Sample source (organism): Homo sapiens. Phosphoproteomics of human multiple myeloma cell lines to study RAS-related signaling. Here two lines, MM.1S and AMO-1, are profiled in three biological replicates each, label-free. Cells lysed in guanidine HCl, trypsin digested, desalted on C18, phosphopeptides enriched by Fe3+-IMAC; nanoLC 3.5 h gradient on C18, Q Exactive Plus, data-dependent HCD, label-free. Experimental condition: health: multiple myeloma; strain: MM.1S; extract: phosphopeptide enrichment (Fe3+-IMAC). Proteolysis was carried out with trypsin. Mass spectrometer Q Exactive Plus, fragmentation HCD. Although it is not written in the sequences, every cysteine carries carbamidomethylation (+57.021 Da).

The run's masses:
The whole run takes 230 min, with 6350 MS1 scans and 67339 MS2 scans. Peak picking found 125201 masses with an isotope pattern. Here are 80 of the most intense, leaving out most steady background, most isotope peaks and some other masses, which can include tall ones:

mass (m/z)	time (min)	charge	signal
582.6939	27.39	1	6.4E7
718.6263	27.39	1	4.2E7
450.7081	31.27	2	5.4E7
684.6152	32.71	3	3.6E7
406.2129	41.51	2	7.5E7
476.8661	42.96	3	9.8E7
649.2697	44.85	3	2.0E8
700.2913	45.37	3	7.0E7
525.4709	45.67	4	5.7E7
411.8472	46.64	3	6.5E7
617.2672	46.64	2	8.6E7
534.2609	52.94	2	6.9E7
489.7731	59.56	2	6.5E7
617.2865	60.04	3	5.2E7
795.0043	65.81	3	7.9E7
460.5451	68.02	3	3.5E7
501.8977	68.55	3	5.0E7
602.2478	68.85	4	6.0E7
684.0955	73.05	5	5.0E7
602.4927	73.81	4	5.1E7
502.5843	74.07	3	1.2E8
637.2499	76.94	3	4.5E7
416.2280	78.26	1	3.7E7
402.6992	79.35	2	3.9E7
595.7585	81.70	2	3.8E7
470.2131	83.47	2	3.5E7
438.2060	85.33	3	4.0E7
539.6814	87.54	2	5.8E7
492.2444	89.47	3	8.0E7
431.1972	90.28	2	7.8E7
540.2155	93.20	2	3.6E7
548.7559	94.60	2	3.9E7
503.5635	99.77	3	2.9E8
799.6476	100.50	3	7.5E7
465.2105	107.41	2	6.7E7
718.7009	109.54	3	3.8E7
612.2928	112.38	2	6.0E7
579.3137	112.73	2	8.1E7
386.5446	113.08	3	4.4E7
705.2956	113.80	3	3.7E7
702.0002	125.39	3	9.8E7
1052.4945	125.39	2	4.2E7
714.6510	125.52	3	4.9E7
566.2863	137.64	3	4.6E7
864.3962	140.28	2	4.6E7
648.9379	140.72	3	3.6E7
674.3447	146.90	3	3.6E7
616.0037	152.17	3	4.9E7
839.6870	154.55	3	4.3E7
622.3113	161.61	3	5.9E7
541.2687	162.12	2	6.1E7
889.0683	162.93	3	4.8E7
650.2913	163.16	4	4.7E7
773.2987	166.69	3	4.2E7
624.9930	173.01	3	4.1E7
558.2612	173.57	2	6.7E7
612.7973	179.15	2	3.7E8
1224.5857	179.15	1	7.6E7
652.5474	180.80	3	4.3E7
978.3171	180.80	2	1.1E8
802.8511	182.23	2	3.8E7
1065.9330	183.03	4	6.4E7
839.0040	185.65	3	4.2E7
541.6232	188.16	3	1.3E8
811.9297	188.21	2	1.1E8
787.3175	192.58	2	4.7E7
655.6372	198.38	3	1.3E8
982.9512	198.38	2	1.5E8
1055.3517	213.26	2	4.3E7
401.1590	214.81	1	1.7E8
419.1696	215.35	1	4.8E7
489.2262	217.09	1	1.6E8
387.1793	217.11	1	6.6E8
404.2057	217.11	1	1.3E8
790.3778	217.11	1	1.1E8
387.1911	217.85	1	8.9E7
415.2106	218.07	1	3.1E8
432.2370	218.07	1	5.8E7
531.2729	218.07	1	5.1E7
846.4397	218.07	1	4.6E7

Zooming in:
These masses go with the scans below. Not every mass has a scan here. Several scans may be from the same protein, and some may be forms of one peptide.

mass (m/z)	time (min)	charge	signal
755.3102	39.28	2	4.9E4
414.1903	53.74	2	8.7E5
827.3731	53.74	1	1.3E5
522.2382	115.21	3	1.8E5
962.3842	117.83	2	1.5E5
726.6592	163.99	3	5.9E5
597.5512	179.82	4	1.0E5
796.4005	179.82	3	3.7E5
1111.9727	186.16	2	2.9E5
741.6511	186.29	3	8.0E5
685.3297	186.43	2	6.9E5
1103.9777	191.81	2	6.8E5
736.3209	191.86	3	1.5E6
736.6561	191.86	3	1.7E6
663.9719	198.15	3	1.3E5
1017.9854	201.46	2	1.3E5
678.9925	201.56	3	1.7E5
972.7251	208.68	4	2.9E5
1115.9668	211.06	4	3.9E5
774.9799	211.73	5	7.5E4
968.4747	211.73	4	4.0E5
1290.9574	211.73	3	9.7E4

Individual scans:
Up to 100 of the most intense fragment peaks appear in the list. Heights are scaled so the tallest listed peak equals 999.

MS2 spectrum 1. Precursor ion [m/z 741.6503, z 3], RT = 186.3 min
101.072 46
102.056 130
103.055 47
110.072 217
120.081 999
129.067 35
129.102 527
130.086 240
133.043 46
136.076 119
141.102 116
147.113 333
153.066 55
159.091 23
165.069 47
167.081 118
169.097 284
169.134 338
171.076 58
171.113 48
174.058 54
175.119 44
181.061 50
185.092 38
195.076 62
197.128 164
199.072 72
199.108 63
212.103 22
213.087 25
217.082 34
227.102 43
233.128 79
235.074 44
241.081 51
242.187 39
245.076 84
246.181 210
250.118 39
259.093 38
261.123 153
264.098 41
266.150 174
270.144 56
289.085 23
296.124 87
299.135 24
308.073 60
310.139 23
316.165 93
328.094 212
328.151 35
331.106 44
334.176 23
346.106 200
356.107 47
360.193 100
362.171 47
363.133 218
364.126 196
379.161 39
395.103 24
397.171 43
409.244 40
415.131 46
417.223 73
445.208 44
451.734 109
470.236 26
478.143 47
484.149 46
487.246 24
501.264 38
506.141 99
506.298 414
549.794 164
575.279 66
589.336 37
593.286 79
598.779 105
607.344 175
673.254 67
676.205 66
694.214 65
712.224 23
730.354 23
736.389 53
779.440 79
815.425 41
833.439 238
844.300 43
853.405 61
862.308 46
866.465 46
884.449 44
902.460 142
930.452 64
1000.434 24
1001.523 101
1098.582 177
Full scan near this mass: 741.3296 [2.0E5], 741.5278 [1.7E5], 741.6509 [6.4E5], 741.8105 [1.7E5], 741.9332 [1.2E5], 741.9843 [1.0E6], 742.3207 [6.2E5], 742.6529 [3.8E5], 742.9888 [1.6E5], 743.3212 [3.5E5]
Best candidate: ESM(+15.99)CSTPAFPVS(+79.97)PETPYVK
Probability correct: 0.99
From: Tensin-3 (TNS3, Q68CZ2)
Peak identities: 120.081 imm. F; 129.102 y1-H2O; 506.298 y4; 169.134 internal-PV-CO; 147.113 y1; 169.097 internal-PA; 130.086 y1-NH3; 833.439 y7; 246.181 y2; 346.106 b3-H2O; 364.126 internal-PVS(+79.97); 1098.582 y10-H3PO4; 607.344 y5; 197.128 internal-PV; 549.794 y10-H3PO4^2; 261.123 internal-PY; 902.460 y8-H3PO4; 102.056 a1; 136.076 imm. Y; 141.102 internal-PA-CO; 451.734 y8-H3PO4^2; 598.779 y10^2; 1001.523 y9-H3PO4; 360.193 internal-PYV; 506.141 b4-H2O; 316.165 internal-PAF; 233.128 internal-PY-CO; 417.223 y7^2; 199.072 b2-H2O; 694.214 b6-H2O; 199.108 internal-TP; 308.073 internal-M(+15.99)C; 270.144 internal-TPA; 736.389 y6; 171.113 internal-TP-CO; 362.171 internal-TPY; 133.043 imm. C(cam); 862.308 b8-H2O; 235.074 internal-SM(+15.99); 227.102 internal-PE; 815.425 y7-H2O; 409.244 y3; 501.264 y9-H3PO4^2; 589.336 y5-H2O; 328.151 internal-PET; 217.082 b2; 395.103 internal-SM(+15.99)C; 1000.434 y8; 712.224 b6; 310.139 internal-PET-H2O

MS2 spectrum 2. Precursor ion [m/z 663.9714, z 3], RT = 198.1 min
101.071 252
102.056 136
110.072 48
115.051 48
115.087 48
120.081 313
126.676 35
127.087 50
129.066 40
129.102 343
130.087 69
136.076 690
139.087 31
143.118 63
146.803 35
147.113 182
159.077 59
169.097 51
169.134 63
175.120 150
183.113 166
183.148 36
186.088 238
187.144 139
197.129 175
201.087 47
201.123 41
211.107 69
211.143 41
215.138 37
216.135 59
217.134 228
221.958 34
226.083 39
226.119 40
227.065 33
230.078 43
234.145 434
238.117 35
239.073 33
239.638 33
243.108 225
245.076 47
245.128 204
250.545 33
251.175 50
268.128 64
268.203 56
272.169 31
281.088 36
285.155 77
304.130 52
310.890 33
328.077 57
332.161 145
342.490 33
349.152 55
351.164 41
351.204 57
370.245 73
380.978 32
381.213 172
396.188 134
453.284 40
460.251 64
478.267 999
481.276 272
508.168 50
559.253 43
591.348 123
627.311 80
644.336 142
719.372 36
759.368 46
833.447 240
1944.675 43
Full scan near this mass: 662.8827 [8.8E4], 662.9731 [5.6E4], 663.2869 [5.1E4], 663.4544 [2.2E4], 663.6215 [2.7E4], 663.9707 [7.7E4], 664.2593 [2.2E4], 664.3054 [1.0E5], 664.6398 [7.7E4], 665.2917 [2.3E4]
Best candidate: LS(+79.97)LGQYDNDAGGQLPFSK
Probability correct: 0.99
From: Tensin-3 (TNS3, Q68CZ2)
Peak identities: 478.267 y4; 136.076 imm. Y; 234.145 y2; 129.102 y1-H2O; 120.081 imm. F; 481.276 b5-H3PO4; 101.071 imm. Q; 833.447 y8; 186.088 internal-GQ; 217.134 internal-PF-CO; 243.108 internal-GGQ; 245.128 internal-PF; 147.113 y1; 381.213 y3; 183.113 b2-H3PO4; 332.161 internal-PFS; 644.336 b6-H3PO4; 591.348 y5; 130.087 y1-NH3; 460.251 y4-H2O; 216.135 y2-H2O; 351.204 y6-H2O^2; 349.152 internal-GQY; 508.168 internal-YDND; 115.051 internal-GG; 759.368 b7-H3PO4; 230.078 internal-DN; 211.143 internal-LP; 129.066 internal-AG; 281.088 b2; 183.148 internal-LP-CO; 239.638 y4^2

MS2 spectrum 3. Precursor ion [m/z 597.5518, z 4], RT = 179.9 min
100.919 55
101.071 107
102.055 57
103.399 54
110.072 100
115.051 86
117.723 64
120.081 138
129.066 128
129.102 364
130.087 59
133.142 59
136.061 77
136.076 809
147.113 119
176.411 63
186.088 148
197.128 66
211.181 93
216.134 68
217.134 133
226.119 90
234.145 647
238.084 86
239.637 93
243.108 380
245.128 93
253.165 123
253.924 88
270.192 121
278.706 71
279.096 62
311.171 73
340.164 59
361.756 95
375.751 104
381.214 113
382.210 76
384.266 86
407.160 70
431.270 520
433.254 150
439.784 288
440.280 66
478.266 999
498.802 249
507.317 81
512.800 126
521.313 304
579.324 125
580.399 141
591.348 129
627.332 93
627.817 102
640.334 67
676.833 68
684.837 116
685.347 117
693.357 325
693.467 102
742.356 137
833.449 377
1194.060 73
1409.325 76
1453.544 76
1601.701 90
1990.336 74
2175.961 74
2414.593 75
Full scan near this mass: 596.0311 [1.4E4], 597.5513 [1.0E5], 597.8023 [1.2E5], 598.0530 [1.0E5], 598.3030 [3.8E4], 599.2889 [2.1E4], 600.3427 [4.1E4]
Relative to scan 2, the neutral mass is about 397.29 Da heavier. Recurring here: that scan's y1, y2, y3, y4, y4^2, y5 and y8.
Best candidate: LRKLS(+79.97)LGQYDNDAGGQLPFSK
Probability correct: 0.99
From: Tensin-3 (TNS3, Q68CZ2)
Peak identities: 478.266 y4; 136.076 imm. Y; 234.145 y2; 243.108 internal-GGQ; 833.449 y8; 129.102 y1-H2O; 693.357 b12-H3PO4^2; 521.313 b9-H3PO4^2; 439.784 b8-H3PO4^2; 186.088 internal-GQ; 580.399 b5-H3PO4; 120.081 imm. F; 742.356 b12^2; 217.134 internal-PF-CO; 591.348 y5; 129.066 internal-AG; 253.165 b2-NH3; 270.192 b2; 147.113 y1; 684.837 b11^2; 381.214 y3; 101.071 imm. Q; 375.751 b7-H3PO4^2; 627.817 b10^2; 693.467 b6-H3PO4; 245.128 internal-PF; 239.637 y4^2; 115.051 internal-GG; 407.160 internal-QYD; 216.134 y2-H2O; 279.096 internal-YD; 130.087 y1-NH3

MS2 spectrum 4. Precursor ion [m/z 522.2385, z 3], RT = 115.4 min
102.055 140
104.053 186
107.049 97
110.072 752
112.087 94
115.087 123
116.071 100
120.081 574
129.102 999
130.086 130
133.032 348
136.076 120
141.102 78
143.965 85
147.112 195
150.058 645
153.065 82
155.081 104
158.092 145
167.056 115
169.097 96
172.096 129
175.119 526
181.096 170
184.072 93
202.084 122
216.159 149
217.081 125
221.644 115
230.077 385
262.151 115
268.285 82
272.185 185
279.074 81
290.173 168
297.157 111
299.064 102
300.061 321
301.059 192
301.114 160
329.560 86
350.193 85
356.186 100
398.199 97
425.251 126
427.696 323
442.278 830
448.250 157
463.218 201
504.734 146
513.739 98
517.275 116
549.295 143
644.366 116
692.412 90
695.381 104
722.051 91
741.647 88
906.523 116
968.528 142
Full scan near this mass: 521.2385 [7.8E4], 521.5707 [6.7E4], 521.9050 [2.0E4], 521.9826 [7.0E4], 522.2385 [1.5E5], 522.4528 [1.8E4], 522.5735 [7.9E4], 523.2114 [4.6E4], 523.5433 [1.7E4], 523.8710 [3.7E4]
Best candidate: NDAPTPGTS(+79.97)TTPGLR
Probability correct: 0.45
Also possible: NDAPT(+79.97)PGTSTTPGLR 0.20; NDAPTPGT(+79.97)STTPGLR 0.15; none of these 0.20
From: Transducin-like enhancer protein 3 (TLE3, Q04726)
Peak identities (top candidate): 442.278 y4; 175.119 y1; 230.077 b2; 301.114 b3; 158.092 y1-NH3; 425.251 y4-NH3; 202.084 a2; 221.644 y4^2; 112.087 imm. R-NH3

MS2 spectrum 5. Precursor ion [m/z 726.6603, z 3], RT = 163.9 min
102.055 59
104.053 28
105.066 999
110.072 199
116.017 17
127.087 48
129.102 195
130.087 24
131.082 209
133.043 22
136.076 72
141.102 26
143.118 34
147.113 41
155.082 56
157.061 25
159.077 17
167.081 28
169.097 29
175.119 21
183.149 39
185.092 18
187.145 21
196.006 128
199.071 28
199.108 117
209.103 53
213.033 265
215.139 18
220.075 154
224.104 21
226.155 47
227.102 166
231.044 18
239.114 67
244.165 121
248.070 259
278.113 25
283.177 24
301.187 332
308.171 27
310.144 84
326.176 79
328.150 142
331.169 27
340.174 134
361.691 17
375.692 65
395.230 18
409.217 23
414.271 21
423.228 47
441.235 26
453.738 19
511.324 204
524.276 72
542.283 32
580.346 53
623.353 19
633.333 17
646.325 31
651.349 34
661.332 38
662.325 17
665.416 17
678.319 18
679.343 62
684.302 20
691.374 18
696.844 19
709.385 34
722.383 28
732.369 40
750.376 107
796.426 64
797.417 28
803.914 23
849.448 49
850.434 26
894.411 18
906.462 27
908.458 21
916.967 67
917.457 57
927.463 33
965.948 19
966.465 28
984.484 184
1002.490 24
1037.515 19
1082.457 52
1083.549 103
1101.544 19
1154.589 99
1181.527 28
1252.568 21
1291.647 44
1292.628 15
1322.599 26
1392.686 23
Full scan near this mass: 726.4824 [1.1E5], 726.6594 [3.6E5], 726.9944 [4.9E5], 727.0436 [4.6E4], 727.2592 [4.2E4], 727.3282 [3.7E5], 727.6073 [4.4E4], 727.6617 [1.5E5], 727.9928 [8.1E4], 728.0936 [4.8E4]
Best candidate: SCPETLTHAVGMSES(+79.97)PIGPK
Probability correct: 0.98
From: Tensin-3 (TNS3, Q68CZ2)
Peak identities: 301.187 y3; 248.070 b2; 511.324 y5; 110.072 imm. H; 129.102 y1-H2O; 984.484 y10-H3PO4; 220.075 a2; 328.150 internal-PET; 244.165 y2; 1083.549 y11-H3PO4; 1154.589 y12-H3PO4; 916.967 y18-H3PO4^2; 796.426 y8-H3PO4; 679.343 internal-PETLTH; 102.055 imm. E; 580.346 y6-H3PO4; 1082.457 y10; 226.155 y2-H2O; 1291.647 y13-H3PO4; 147.113 y1; 709.385 y7-H3PO4; 927.463 y9-H3PO4; 542.283 y11-H3PO4^2; 646.325 y13-H3PO4^2; 1181.527 y11; 104.053 imm. M; 308.171 internal-HAV; 441.235 internal-PETL; 283.177 y3-H2O; 130.087 y1-NH3; 1392.686 y14-H3PO4; 803.914 y16-H3PO4^2; 409.217 internal-THAV; 133.043 imm. C(cam); 1252.568 y12; 414.271 y4; 965.948 y18^2; 696.844 y14-H3PO4^2; 678.319 y6

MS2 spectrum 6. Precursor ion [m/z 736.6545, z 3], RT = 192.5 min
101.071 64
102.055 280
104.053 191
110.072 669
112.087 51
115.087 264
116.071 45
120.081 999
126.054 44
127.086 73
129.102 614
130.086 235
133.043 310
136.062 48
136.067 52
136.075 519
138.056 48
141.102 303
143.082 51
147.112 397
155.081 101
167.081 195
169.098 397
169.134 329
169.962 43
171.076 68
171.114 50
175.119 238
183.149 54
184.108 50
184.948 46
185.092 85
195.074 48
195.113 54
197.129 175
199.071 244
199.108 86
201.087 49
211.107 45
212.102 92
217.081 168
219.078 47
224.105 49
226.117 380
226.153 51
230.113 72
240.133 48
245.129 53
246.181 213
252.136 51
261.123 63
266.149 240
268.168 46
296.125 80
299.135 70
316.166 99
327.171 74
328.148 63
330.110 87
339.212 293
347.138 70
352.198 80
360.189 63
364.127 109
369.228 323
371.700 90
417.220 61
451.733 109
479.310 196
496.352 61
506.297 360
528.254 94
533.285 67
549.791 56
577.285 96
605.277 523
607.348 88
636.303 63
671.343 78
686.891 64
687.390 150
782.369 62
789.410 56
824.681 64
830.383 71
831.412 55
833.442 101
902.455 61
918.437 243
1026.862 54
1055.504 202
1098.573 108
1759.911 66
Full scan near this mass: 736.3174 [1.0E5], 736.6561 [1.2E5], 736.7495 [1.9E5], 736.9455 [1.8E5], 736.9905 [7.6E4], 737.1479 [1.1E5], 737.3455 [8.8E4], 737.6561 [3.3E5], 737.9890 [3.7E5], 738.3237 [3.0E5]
Best candidate: ESMCSTPAFPVS(+79.97)PETPYVK at M+1
Probability correct: 0.90
From: Tensin-3 (TNS3, Q68CZ2)
Peak identities: 120.081 imm. F; 129.102 y1-H2O; 136.075 imm. Y; 147.112 y1; 506.297 y4; 133.043 imm. C(cam); 102.055 a1; 199.071 b2-H2O; 130.086 y1-NH3; 246.181 y2; 104.053 imm. M; 217.081 b2; 364.127 internal-PVS(+79.97); 451.733 y8-H3PO4^2; 1098.573 y10-H3PO4; 833.442 y7; 316.166 internal-PAF; 607.348 y5; 330.110 b3-H2O; 328.148 internal-PET; 360.189 y6-NH3^2; 417.220 y7^2; 902.455 y8-H3PO4; 549.791 y10-H3PO4^2

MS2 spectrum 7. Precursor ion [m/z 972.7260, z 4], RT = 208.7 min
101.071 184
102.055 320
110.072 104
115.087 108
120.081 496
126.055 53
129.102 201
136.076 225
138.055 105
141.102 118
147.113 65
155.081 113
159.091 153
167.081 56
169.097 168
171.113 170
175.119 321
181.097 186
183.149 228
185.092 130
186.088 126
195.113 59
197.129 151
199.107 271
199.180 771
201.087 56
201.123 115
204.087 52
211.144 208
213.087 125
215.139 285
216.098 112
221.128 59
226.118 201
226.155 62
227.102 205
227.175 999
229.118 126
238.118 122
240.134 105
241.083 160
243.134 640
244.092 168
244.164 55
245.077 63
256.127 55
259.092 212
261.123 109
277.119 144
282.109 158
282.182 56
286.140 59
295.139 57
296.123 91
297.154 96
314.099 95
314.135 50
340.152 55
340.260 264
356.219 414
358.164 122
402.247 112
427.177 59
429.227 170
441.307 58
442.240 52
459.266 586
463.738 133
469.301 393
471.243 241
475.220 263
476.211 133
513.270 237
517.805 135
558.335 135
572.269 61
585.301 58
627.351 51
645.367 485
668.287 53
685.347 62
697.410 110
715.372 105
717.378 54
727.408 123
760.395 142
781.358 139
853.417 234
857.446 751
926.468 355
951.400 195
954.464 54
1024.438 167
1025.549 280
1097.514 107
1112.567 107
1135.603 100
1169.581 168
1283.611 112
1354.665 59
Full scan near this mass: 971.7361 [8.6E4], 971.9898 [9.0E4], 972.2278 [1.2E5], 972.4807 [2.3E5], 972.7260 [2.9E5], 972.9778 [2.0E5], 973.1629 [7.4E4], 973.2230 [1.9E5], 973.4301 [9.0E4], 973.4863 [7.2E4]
Best candidate: LILELDPTFEPIPTHM(+15.99)NALGSQANGSVS(+79.97)PDSVGGGLR at M+2
Probability correct: 0.80
Also possible: none of these 0.20
From: Tensin-3 (TNS3, Q68CZ2), if the peptide is right
Peak identities: 227.175 b2; 199.180 a2; 857.446 y9; 243.134 internal-LE; 459.266 y5; 120.081 imm. F; 645.367 y7; 356.219 internal-ILE; 469.301 b4; 926.468 y10-H3PO4; 175.119 y1; 102.055 imm. E; 215.139 internal-LE-CO; 199.107 internal-PT; 340.260 b3; 475.220 internal-PTFE; 471.243 internal-LELD; 513.270 y11-H3PO4^2; 183.149 internal-PI-CO; 211.144 internal-PI; 227.102 internal-EP; 181.097 internal-PT-H2O; 101.071 imm. Q; 429.227 y9^2; 171.113 internal-LG; 1169.581 y13-H3PO4; 1024.438 y10; 277.119 internal-FE; 760.395 y8; 558.335 y6; 463.738 y10-H3PO4^2; 185.092 internal-DP-CO; 229.118 internal-LD; 186.088 internal-NA; 213.087 internal-DP; 201.123 internal-LD-CO; 402.247 y4; 216.098 internal-SQ; 697.410 b6; 1112.567 y12-H3PO4; 110.072 imm. H; 296.123 internal-DPT-H2O; 572.269 internal-PTFEP; 1354.665 y15-H3PO4; 441.307 a4; 585.301 y13-H3PO4^2; 442.240 y5-NH3; 627.351 y7-H2O; 314.135 internal-DPT

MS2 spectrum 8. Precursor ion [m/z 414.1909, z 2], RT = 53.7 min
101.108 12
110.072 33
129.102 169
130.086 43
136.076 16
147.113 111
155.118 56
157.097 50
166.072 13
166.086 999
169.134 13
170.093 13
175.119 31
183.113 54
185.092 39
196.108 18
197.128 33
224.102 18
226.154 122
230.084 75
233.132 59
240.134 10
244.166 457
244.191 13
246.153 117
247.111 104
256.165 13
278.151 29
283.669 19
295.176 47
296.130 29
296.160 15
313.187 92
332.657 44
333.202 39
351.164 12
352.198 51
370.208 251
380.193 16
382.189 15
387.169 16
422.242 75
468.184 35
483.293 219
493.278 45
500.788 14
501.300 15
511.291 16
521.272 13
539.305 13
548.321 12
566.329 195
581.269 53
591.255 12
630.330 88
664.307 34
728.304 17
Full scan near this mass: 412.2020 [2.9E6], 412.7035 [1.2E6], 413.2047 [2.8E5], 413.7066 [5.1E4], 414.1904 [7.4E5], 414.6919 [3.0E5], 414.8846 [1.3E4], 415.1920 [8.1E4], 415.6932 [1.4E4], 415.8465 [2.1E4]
Best candidate: VM(+15.99)IGS(+79.97)PK
Probability correct: 0.99
From: Tensin-3 (TNS3, Q68CZ2)
Peak identities: 244.166 y2; 370.208 y4-H3PO4; 483.293 y5-H3PO4; 129.102 y1-H2O; 226.154 y2-H2O; 147.113 y1; 247.111 b2; 313.187 y3-H3PO4; 630.330 y6-H3PO4; 183.113 b2-CH4SO; 581.269 y5; 130.086 y1-NH3; 468.184 y4; 664.307 y6-CH4SO; 728.304 y6; 382.189 precursor-CH4SO^2; 101.108 imm. K

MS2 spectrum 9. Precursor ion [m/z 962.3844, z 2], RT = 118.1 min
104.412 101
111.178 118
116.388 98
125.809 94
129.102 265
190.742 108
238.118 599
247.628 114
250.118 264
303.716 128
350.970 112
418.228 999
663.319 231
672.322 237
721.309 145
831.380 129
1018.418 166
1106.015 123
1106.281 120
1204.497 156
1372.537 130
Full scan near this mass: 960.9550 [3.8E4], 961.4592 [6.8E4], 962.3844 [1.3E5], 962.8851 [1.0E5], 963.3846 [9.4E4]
Best candidate: DAPTS(+79.97)PASVASSSST(+79.97)PSSK
Probability correct: 0.15
Also possible: DAPTS(+79.97)PASVASSS(+79.97)STPSSK 0.10; DAPTS(+79.97)PASVASS(+79.97)SSTPSSK 0.10; DAPTS(+79.97)PASVASSSS(+79.97)TPSSK 0.05; none of these 0.60
From: Transducin-like enhancer protein 3 (TLE3, Q04726), if the peptide is right
Peak identities (top candidate): 418.228 y4; 129.102 y1-H2O; 1018.418 y10; 1204.497 y12; 721.309 y15-H3PO4^2

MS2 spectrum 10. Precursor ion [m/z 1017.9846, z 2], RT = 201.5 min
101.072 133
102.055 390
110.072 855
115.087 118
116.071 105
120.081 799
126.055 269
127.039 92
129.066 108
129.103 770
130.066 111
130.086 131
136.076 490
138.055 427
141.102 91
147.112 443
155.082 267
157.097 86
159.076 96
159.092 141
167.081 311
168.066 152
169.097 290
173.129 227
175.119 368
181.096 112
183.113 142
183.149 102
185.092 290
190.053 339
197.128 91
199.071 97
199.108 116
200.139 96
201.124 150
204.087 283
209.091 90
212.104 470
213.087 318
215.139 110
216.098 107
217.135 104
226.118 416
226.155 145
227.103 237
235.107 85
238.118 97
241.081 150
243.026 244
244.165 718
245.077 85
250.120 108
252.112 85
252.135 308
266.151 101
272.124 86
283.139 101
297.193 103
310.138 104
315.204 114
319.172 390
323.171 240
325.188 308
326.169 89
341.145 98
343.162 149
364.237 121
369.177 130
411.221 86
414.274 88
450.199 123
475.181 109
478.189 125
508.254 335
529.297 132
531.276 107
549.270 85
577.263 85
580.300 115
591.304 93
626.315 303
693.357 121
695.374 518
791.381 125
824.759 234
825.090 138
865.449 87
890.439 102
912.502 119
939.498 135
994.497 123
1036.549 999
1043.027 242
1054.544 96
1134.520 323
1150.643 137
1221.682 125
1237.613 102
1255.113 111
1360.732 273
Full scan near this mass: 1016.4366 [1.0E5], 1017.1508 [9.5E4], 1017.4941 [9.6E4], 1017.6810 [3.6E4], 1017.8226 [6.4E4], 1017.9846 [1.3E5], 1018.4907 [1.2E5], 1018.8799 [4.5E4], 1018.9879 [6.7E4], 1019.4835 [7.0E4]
Best candidate: AGVDYAPNLPPFPS(+79.97)PADVK
Probability correct: 0.90
From: Tensin-3 (TNS3, Q68CZ2)
Peak identities: 1036.549 y10-H3PO4; 120.081 imm. F; 129.103 y1-H2O; 695.374 y7-H3PO4; 136.076 imm. Y; 147.112 y1; 1134.520 y10; 325.188 internal-PNL; 1360.732 y13-H3PO4; 343.162 b4; 939.498 y9-H3PO4; 101.072 a2; 529.297 y5; 130.086 y1-NH3; 129.066 b2; 283.139 internal-APN; 200.139 a3; 272.124 internal-GVD; 549.270 a6; 577.263 b6

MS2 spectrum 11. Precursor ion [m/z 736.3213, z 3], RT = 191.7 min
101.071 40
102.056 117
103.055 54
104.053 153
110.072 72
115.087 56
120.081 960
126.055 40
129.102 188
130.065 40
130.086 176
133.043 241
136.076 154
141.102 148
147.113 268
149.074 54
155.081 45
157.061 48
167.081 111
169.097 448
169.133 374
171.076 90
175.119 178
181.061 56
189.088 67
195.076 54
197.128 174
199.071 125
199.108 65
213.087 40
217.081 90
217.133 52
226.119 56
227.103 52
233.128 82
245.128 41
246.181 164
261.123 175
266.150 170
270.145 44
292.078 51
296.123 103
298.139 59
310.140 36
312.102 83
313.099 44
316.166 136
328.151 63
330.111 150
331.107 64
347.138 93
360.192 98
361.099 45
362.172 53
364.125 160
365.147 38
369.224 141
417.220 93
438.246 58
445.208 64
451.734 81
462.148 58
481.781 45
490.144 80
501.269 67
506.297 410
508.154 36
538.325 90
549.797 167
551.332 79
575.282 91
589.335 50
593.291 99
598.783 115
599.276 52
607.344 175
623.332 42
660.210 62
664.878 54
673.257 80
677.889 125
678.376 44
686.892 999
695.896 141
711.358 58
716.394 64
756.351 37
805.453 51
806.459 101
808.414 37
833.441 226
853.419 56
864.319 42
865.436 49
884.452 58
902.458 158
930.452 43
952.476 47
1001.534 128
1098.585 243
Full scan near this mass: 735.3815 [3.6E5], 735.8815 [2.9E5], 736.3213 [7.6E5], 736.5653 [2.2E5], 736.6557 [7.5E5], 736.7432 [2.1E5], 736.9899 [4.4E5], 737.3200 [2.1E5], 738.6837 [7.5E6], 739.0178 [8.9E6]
Against scan 1, the neutral mass is about 15.99 Da lighter. Shared peaks include that scan's b2, y1, y2, y4, y5, y7, y7^2 and y10^2.
Best candidate: ESMCSTPAFPVS(+79.97)PETPYVK
Probability correct: 0.99
From: Tensin-3 (TNS3, Q68CZ2)
Peak identities: 120.081 imm. F; 506.297 y4; 147.113 y1; 1098.585 y10-H3PO4; 133.043 imm. C(cam); 833.441 y7; 129.102 y1-H2O; 130.086 y1-NH3; 607.344 y5; 549.797 y10-H3PO4^2; 246.181 y2; 364.125 internal-PVS(+79.97); 902.458 y8-H3PO4; 136.076 imm. Y; 104.053 imm. M; 330.111 b3-H2O; 316.166 internal-PAF; 1001.534 y9-H3PO4; 199.071 b2-H2O; 102.056 a1; 598.783 y10^2; 360.192 internal-PYV; 417.220 y7^2; 217.081 b2; 451.734 y8-H3PO4^2; 490.144 b4-H2O; 501.269 y9-H3PO4^2; 189.088 a2; 328.151 internal-PET; 362.172 internal-TPY; 589.335 y5-H2O; 270.145 internal-TPA; 864.319 b8; 623.332 y11-H3PO4^2; 310.140 internal-PET-H2O; 508.154 b4

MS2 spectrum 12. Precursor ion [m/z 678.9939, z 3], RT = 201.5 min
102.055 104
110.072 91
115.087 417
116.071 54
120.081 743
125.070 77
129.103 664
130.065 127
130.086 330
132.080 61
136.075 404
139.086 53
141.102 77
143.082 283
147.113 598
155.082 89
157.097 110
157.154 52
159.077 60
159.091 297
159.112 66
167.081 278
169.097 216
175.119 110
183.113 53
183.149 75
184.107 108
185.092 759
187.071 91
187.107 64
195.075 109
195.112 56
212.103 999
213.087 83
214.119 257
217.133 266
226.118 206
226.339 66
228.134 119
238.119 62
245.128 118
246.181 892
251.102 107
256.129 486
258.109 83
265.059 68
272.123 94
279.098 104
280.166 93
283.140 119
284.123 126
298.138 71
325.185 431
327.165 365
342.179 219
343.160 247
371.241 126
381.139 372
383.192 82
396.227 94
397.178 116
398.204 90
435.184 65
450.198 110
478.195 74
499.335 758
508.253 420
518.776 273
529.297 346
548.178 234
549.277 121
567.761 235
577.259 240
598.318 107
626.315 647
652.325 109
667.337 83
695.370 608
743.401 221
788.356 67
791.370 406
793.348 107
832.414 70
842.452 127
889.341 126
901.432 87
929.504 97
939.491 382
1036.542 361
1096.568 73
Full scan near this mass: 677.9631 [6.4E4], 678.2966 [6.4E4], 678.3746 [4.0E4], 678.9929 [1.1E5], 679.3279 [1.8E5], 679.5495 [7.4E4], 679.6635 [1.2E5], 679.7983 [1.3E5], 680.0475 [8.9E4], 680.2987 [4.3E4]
The same neutral mass as scan 10, in a different charge state and at about the same time. Shared peaks include scan 10's b4, b6, y1 and y5.
Best candidate: AGVDYAPNLPPFPS(+79.97)PADVK
Probability correct: 0.99
From: Tensin-3 (TNS3, Q68CZ2)
Peak identities: 246.181 y2; 120.081 imm. F; 129.103 y1-H2O; 695.370 y7-H3PO4; 147.113 y1; 325.185 internal-PNL; 136.075 imm. Y; 939.491 y9-H3PO4; 1036.542 y10-H3PO4; 529.297 y5; 130.086 y1-NH3; 518.776 y10-H3PO4^2; 343.160 b4; 577.259 b6; 567.761 y10^2; 548.178 internal-PS(+79.97)PAD; 342.179 internal-PPF; 284.123 internal-PAD; 283.140 internal-APN; 228.134 b3; 397.178 y7^2; 793.348 y7; 598.318 y6-H3PO4; 272.123 internal-GVD; 901.432 b9; 383.192 internal-PADV; 788.356 b8; 435.184 internal-GVDY

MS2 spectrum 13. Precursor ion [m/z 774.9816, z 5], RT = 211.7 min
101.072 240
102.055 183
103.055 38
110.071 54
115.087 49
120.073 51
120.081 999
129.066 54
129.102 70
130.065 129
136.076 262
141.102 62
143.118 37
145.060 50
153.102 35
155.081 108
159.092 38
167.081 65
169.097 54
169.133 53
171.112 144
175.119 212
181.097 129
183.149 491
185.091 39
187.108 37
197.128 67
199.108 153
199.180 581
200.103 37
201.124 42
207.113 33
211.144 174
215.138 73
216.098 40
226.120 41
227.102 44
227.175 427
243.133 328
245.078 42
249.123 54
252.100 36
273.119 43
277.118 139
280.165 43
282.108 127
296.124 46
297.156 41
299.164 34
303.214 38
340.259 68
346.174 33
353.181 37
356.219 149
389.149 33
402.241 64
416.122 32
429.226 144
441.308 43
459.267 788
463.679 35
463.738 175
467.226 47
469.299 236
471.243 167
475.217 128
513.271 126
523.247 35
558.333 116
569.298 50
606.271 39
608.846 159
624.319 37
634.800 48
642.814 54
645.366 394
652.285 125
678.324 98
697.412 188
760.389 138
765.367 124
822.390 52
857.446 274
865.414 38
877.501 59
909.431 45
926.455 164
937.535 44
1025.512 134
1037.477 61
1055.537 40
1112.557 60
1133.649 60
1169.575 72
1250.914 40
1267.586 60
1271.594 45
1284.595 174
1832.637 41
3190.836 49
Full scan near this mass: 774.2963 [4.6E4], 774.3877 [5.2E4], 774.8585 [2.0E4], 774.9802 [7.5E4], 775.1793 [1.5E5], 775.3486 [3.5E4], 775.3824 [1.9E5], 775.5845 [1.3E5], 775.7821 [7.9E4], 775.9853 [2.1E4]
Best candidate: LILELDPTFEPIPTHMNALGSQANGSVS(+79.97)PDSVGGGLR at M+1
Probability correct: 0.90
From: Tensin-3 (TNS3, Q68CZ2)
Peak identities: 120.081 imm. F; 459.267 y5; 199.180 a2; 183.149 internal-PI-CO; 227.175 b2; 645.366 y7; 243.133 internal-LE; 857.446 y9; 101.072 imm. Q; 469.299 b4; 175.119 y1; 697.412 b6; 102.055 imm. E; 463.738 y10-H3PO4^2; 211.144 internal-PI; 471.243 internal-LELD; 199.108 internal-PT; 356.219 internal-ILE; 171.112 internal-LG; 429.226 y9^2; 277.118 internal-FE; 760.389 y8; 181.097 internal-PT-H2O; 475.217 internal-PTFE; 513.271 y11-H3PO4^2; 652.285 internal-PTHMNA; 558.333 y6; 215.138 internal-LE-CO; 340.259 b3; 402.241 y4; 1112.557 y12-H3PO4; 877.501 b8-H2O; 169.097 internal-SV-H2O; 110.071 imm. H; 249.123 internal-TF; 145.060 internal-GS; 227.102 internal-EP; 273.119 internal-GSQ; 441.308 a4; 216.098 internal-SQ; 187.108 internal-SV; 200.103 internal-QA; 143.118 internal-LG-CO; 346.174 internal-PTF

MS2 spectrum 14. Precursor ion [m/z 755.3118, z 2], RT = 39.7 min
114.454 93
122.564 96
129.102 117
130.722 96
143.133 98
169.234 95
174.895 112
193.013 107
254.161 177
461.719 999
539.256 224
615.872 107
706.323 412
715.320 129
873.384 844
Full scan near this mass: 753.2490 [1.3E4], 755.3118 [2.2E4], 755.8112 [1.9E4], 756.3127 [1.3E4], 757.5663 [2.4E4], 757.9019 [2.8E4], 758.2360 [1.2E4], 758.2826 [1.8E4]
Best candidate: RPS(+79.97)TDPQPCSER
Probability correct: 0.35
Also possible: RPST(+79.97)DPQPCSER 0.20; none of these 0.45
From: Protein naked cuticle homolog 2 (NKD2, Q969F2), if the peptide is right
Peak identities (top candidate): 873.384 y7; 706.323 precursor-H3PO4^2; 539.256 b5-H3PO4; 254.161 b2

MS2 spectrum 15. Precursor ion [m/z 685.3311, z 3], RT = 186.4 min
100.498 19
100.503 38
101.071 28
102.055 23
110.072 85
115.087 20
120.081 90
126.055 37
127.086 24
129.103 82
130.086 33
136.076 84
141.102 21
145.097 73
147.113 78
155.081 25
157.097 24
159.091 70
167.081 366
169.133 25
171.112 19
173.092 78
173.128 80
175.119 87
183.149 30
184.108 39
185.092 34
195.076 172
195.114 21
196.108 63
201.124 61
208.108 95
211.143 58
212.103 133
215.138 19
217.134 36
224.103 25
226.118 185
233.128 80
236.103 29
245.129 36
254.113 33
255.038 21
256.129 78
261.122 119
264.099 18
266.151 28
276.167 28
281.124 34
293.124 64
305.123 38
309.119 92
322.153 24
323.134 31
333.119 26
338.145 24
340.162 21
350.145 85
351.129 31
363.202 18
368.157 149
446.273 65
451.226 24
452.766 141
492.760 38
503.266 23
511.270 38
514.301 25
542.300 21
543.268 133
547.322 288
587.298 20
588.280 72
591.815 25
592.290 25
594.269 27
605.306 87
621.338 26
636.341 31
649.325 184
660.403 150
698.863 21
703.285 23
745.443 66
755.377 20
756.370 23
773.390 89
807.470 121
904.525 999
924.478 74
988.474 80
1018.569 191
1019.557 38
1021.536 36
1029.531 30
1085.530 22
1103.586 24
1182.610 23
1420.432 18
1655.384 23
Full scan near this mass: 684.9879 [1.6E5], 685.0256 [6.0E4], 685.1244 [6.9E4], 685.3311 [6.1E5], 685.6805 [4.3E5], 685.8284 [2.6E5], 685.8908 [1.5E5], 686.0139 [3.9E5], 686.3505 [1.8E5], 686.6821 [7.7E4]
Best candidate: unidentified

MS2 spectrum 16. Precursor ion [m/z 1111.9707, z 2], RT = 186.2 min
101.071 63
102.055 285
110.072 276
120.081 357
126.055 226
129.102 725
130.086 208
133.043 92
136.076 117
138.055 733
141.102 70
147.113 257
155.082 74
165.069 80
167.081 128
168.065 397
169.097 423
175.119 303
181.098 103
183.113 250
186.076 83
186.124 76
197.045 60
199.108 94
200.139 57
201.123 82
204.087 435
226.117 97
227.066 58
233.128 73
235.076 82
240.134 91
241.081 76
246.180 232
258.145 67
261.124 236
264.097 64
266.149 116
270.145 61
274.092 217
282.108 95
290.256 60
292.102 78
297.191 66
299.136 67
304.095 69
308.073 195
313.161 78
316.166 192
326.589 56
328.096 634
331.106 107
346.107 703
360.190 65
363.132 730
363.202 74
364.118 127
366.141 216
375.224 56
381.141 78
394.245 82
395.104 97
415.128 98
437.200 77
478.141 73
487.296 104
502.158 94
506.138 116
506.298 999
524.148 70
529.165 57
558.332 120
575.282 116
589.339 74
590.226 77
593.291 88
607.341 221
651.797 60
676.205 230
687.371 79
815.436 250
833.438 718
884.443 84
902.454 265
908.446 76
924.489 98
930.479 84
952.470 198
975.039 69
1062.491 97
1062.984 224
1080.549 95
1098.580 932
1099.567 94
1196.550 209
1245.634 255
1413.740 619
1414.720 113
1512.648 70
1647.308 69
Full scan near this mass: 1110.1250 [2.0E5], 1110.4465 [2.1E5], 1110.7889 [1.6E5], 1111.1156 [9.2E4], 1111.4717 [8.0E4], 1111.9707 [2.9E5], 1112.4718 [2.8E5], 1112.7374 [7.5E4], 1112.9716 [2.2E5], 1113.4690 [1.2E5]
Same neutral mass as scan 1, at another charge and at about the same time. The peaks in common include that scan's y1, y2, y4, y5 and y7.
Best candidate: ESM(+15.99)CSTPAFPVS(+79.97)PETPYVK
Probability correct: 0.99
From: Tensin-3 (TNS3, Q68CZ2)
Peak identities: 506.298 y4; 1098.580 y10-H3PO4; 129.102 y1-H2O; 833.438 y7; 346.107 b3-H2O; 1413.740 y13-H3PO4; 120.081 imm. F; 102.055 a1; 902.454 y8-H3PO4; 147.113 y1; 1245.634 y11-H3PO4; 815.436 y7-H2O; 246.180 y2; 1062.984 precursor-H3PO4^2; 607.341 y5; 1196.550 y10; 130.086 y1-NH3; 316.166 internal-PAF; 364.118 b3; 136.076 imm. Y; 506.138 b4-H2O; 395.104 internal-SM(+15.99)C; 133.043 imm. C(cam); 590.226 internal-PVS(+79.97)PE; 589.339 y5-H2O; 524.148 b4; 360.190 internal-PYV; 270.145 internal-TPA

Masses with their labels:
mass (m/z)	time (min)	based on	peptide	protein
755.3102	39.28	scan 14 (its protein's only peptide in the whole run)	RPS(+79.97)TDPQPCSER (only a guess)	NKD2, if the peptide is right (rests on one peptide)
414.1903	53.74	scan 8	VM(+15.99)IGS(+79.97)PK	TNS3
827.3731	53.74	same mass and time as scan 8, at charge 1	VM(+15.99)IGS(+79.97)PK	TNS3
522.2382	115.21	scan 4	NDAPTPGTS(+79.97)TTPGLR (site uncertain)	TLE3
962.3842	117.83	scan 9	DAPTS(+79.97)PASVASSSST(+79.97)PSSK (only a guess)	TLE3, if the peptide is right
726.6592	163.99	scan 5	SCPETLTHAVGMSES(+79.97)PIGPK	TNS3
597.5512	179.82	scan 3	LRKLS(+79.97)LGQYDNDAGGQLPFSK	TNS3
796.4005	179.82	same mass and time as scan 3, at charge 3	LRKLS(+79.97)LGQYDNDAGGQLPFSK	TNS3
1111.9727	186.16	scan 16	ESM(+15.99)CSTPAFPVS(+79.97)PETPYVK	TNS3
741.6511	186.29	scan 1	ESM(+15.99)CSTPAFPVS(+79.97)PETPYVK	TNS3
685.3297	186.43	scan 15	unknown	-
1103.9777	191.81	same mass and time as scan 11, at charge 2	ESMCSTPAFPVS(+79.97)PETPYVK	TNS3
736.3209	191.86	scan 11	ESMCSTPAFPVS(+79.97)PETPYVK	TNS3
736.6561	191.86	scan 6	ESMCSTPAFPVS(+79.97)PETPYVK at M+1	TNS3
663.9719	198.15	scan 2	LS(+79.97)LGQYDNDAGGQLPFSK	TNS3
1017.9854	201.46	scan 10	AGVDYAPNLPPFPS(+79.97)PADVK	TNS3
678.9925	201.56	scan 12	AGVDYAPNLPPFPS(+79.97)PADVK	TNS3
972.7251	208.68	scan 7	LILELDPTFEPIPTHM(+15.99)NALGSQANGSVS(+79.97)PDSVGGGLR at M+2 (uncertain)	TNS3, if the peptide is right
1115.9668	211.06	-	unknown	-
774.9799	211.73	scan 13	LILELDPTFEPIPTHMNALGSQANGSVS(+79.97)PDSVGGGLR at M+1	TNS3
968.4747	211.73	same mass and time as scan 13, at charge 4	LILELDPTFEPIPTHMNALGSQANGSVS(+79.97)PDSVGGGLR at M+1	TNS3
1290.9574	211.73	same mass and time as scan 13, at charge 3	LILELDPTFEPIPTHMNALGSQANGSVS(+79.97)PDSVGGGLR at M+1	TNS3

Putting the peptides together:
- Scans 1, 2, 3, 5, 6, 8, 10, 11, 12, 13 and 16: 7 peptides of Tensin-3 (TNS3, Q68CZ2). These scans cover residues 705-741, 772-792, 798-816, 839-857, 887-906 and 1437-1443 of its 1445 residues. Scan 7 may belong here too.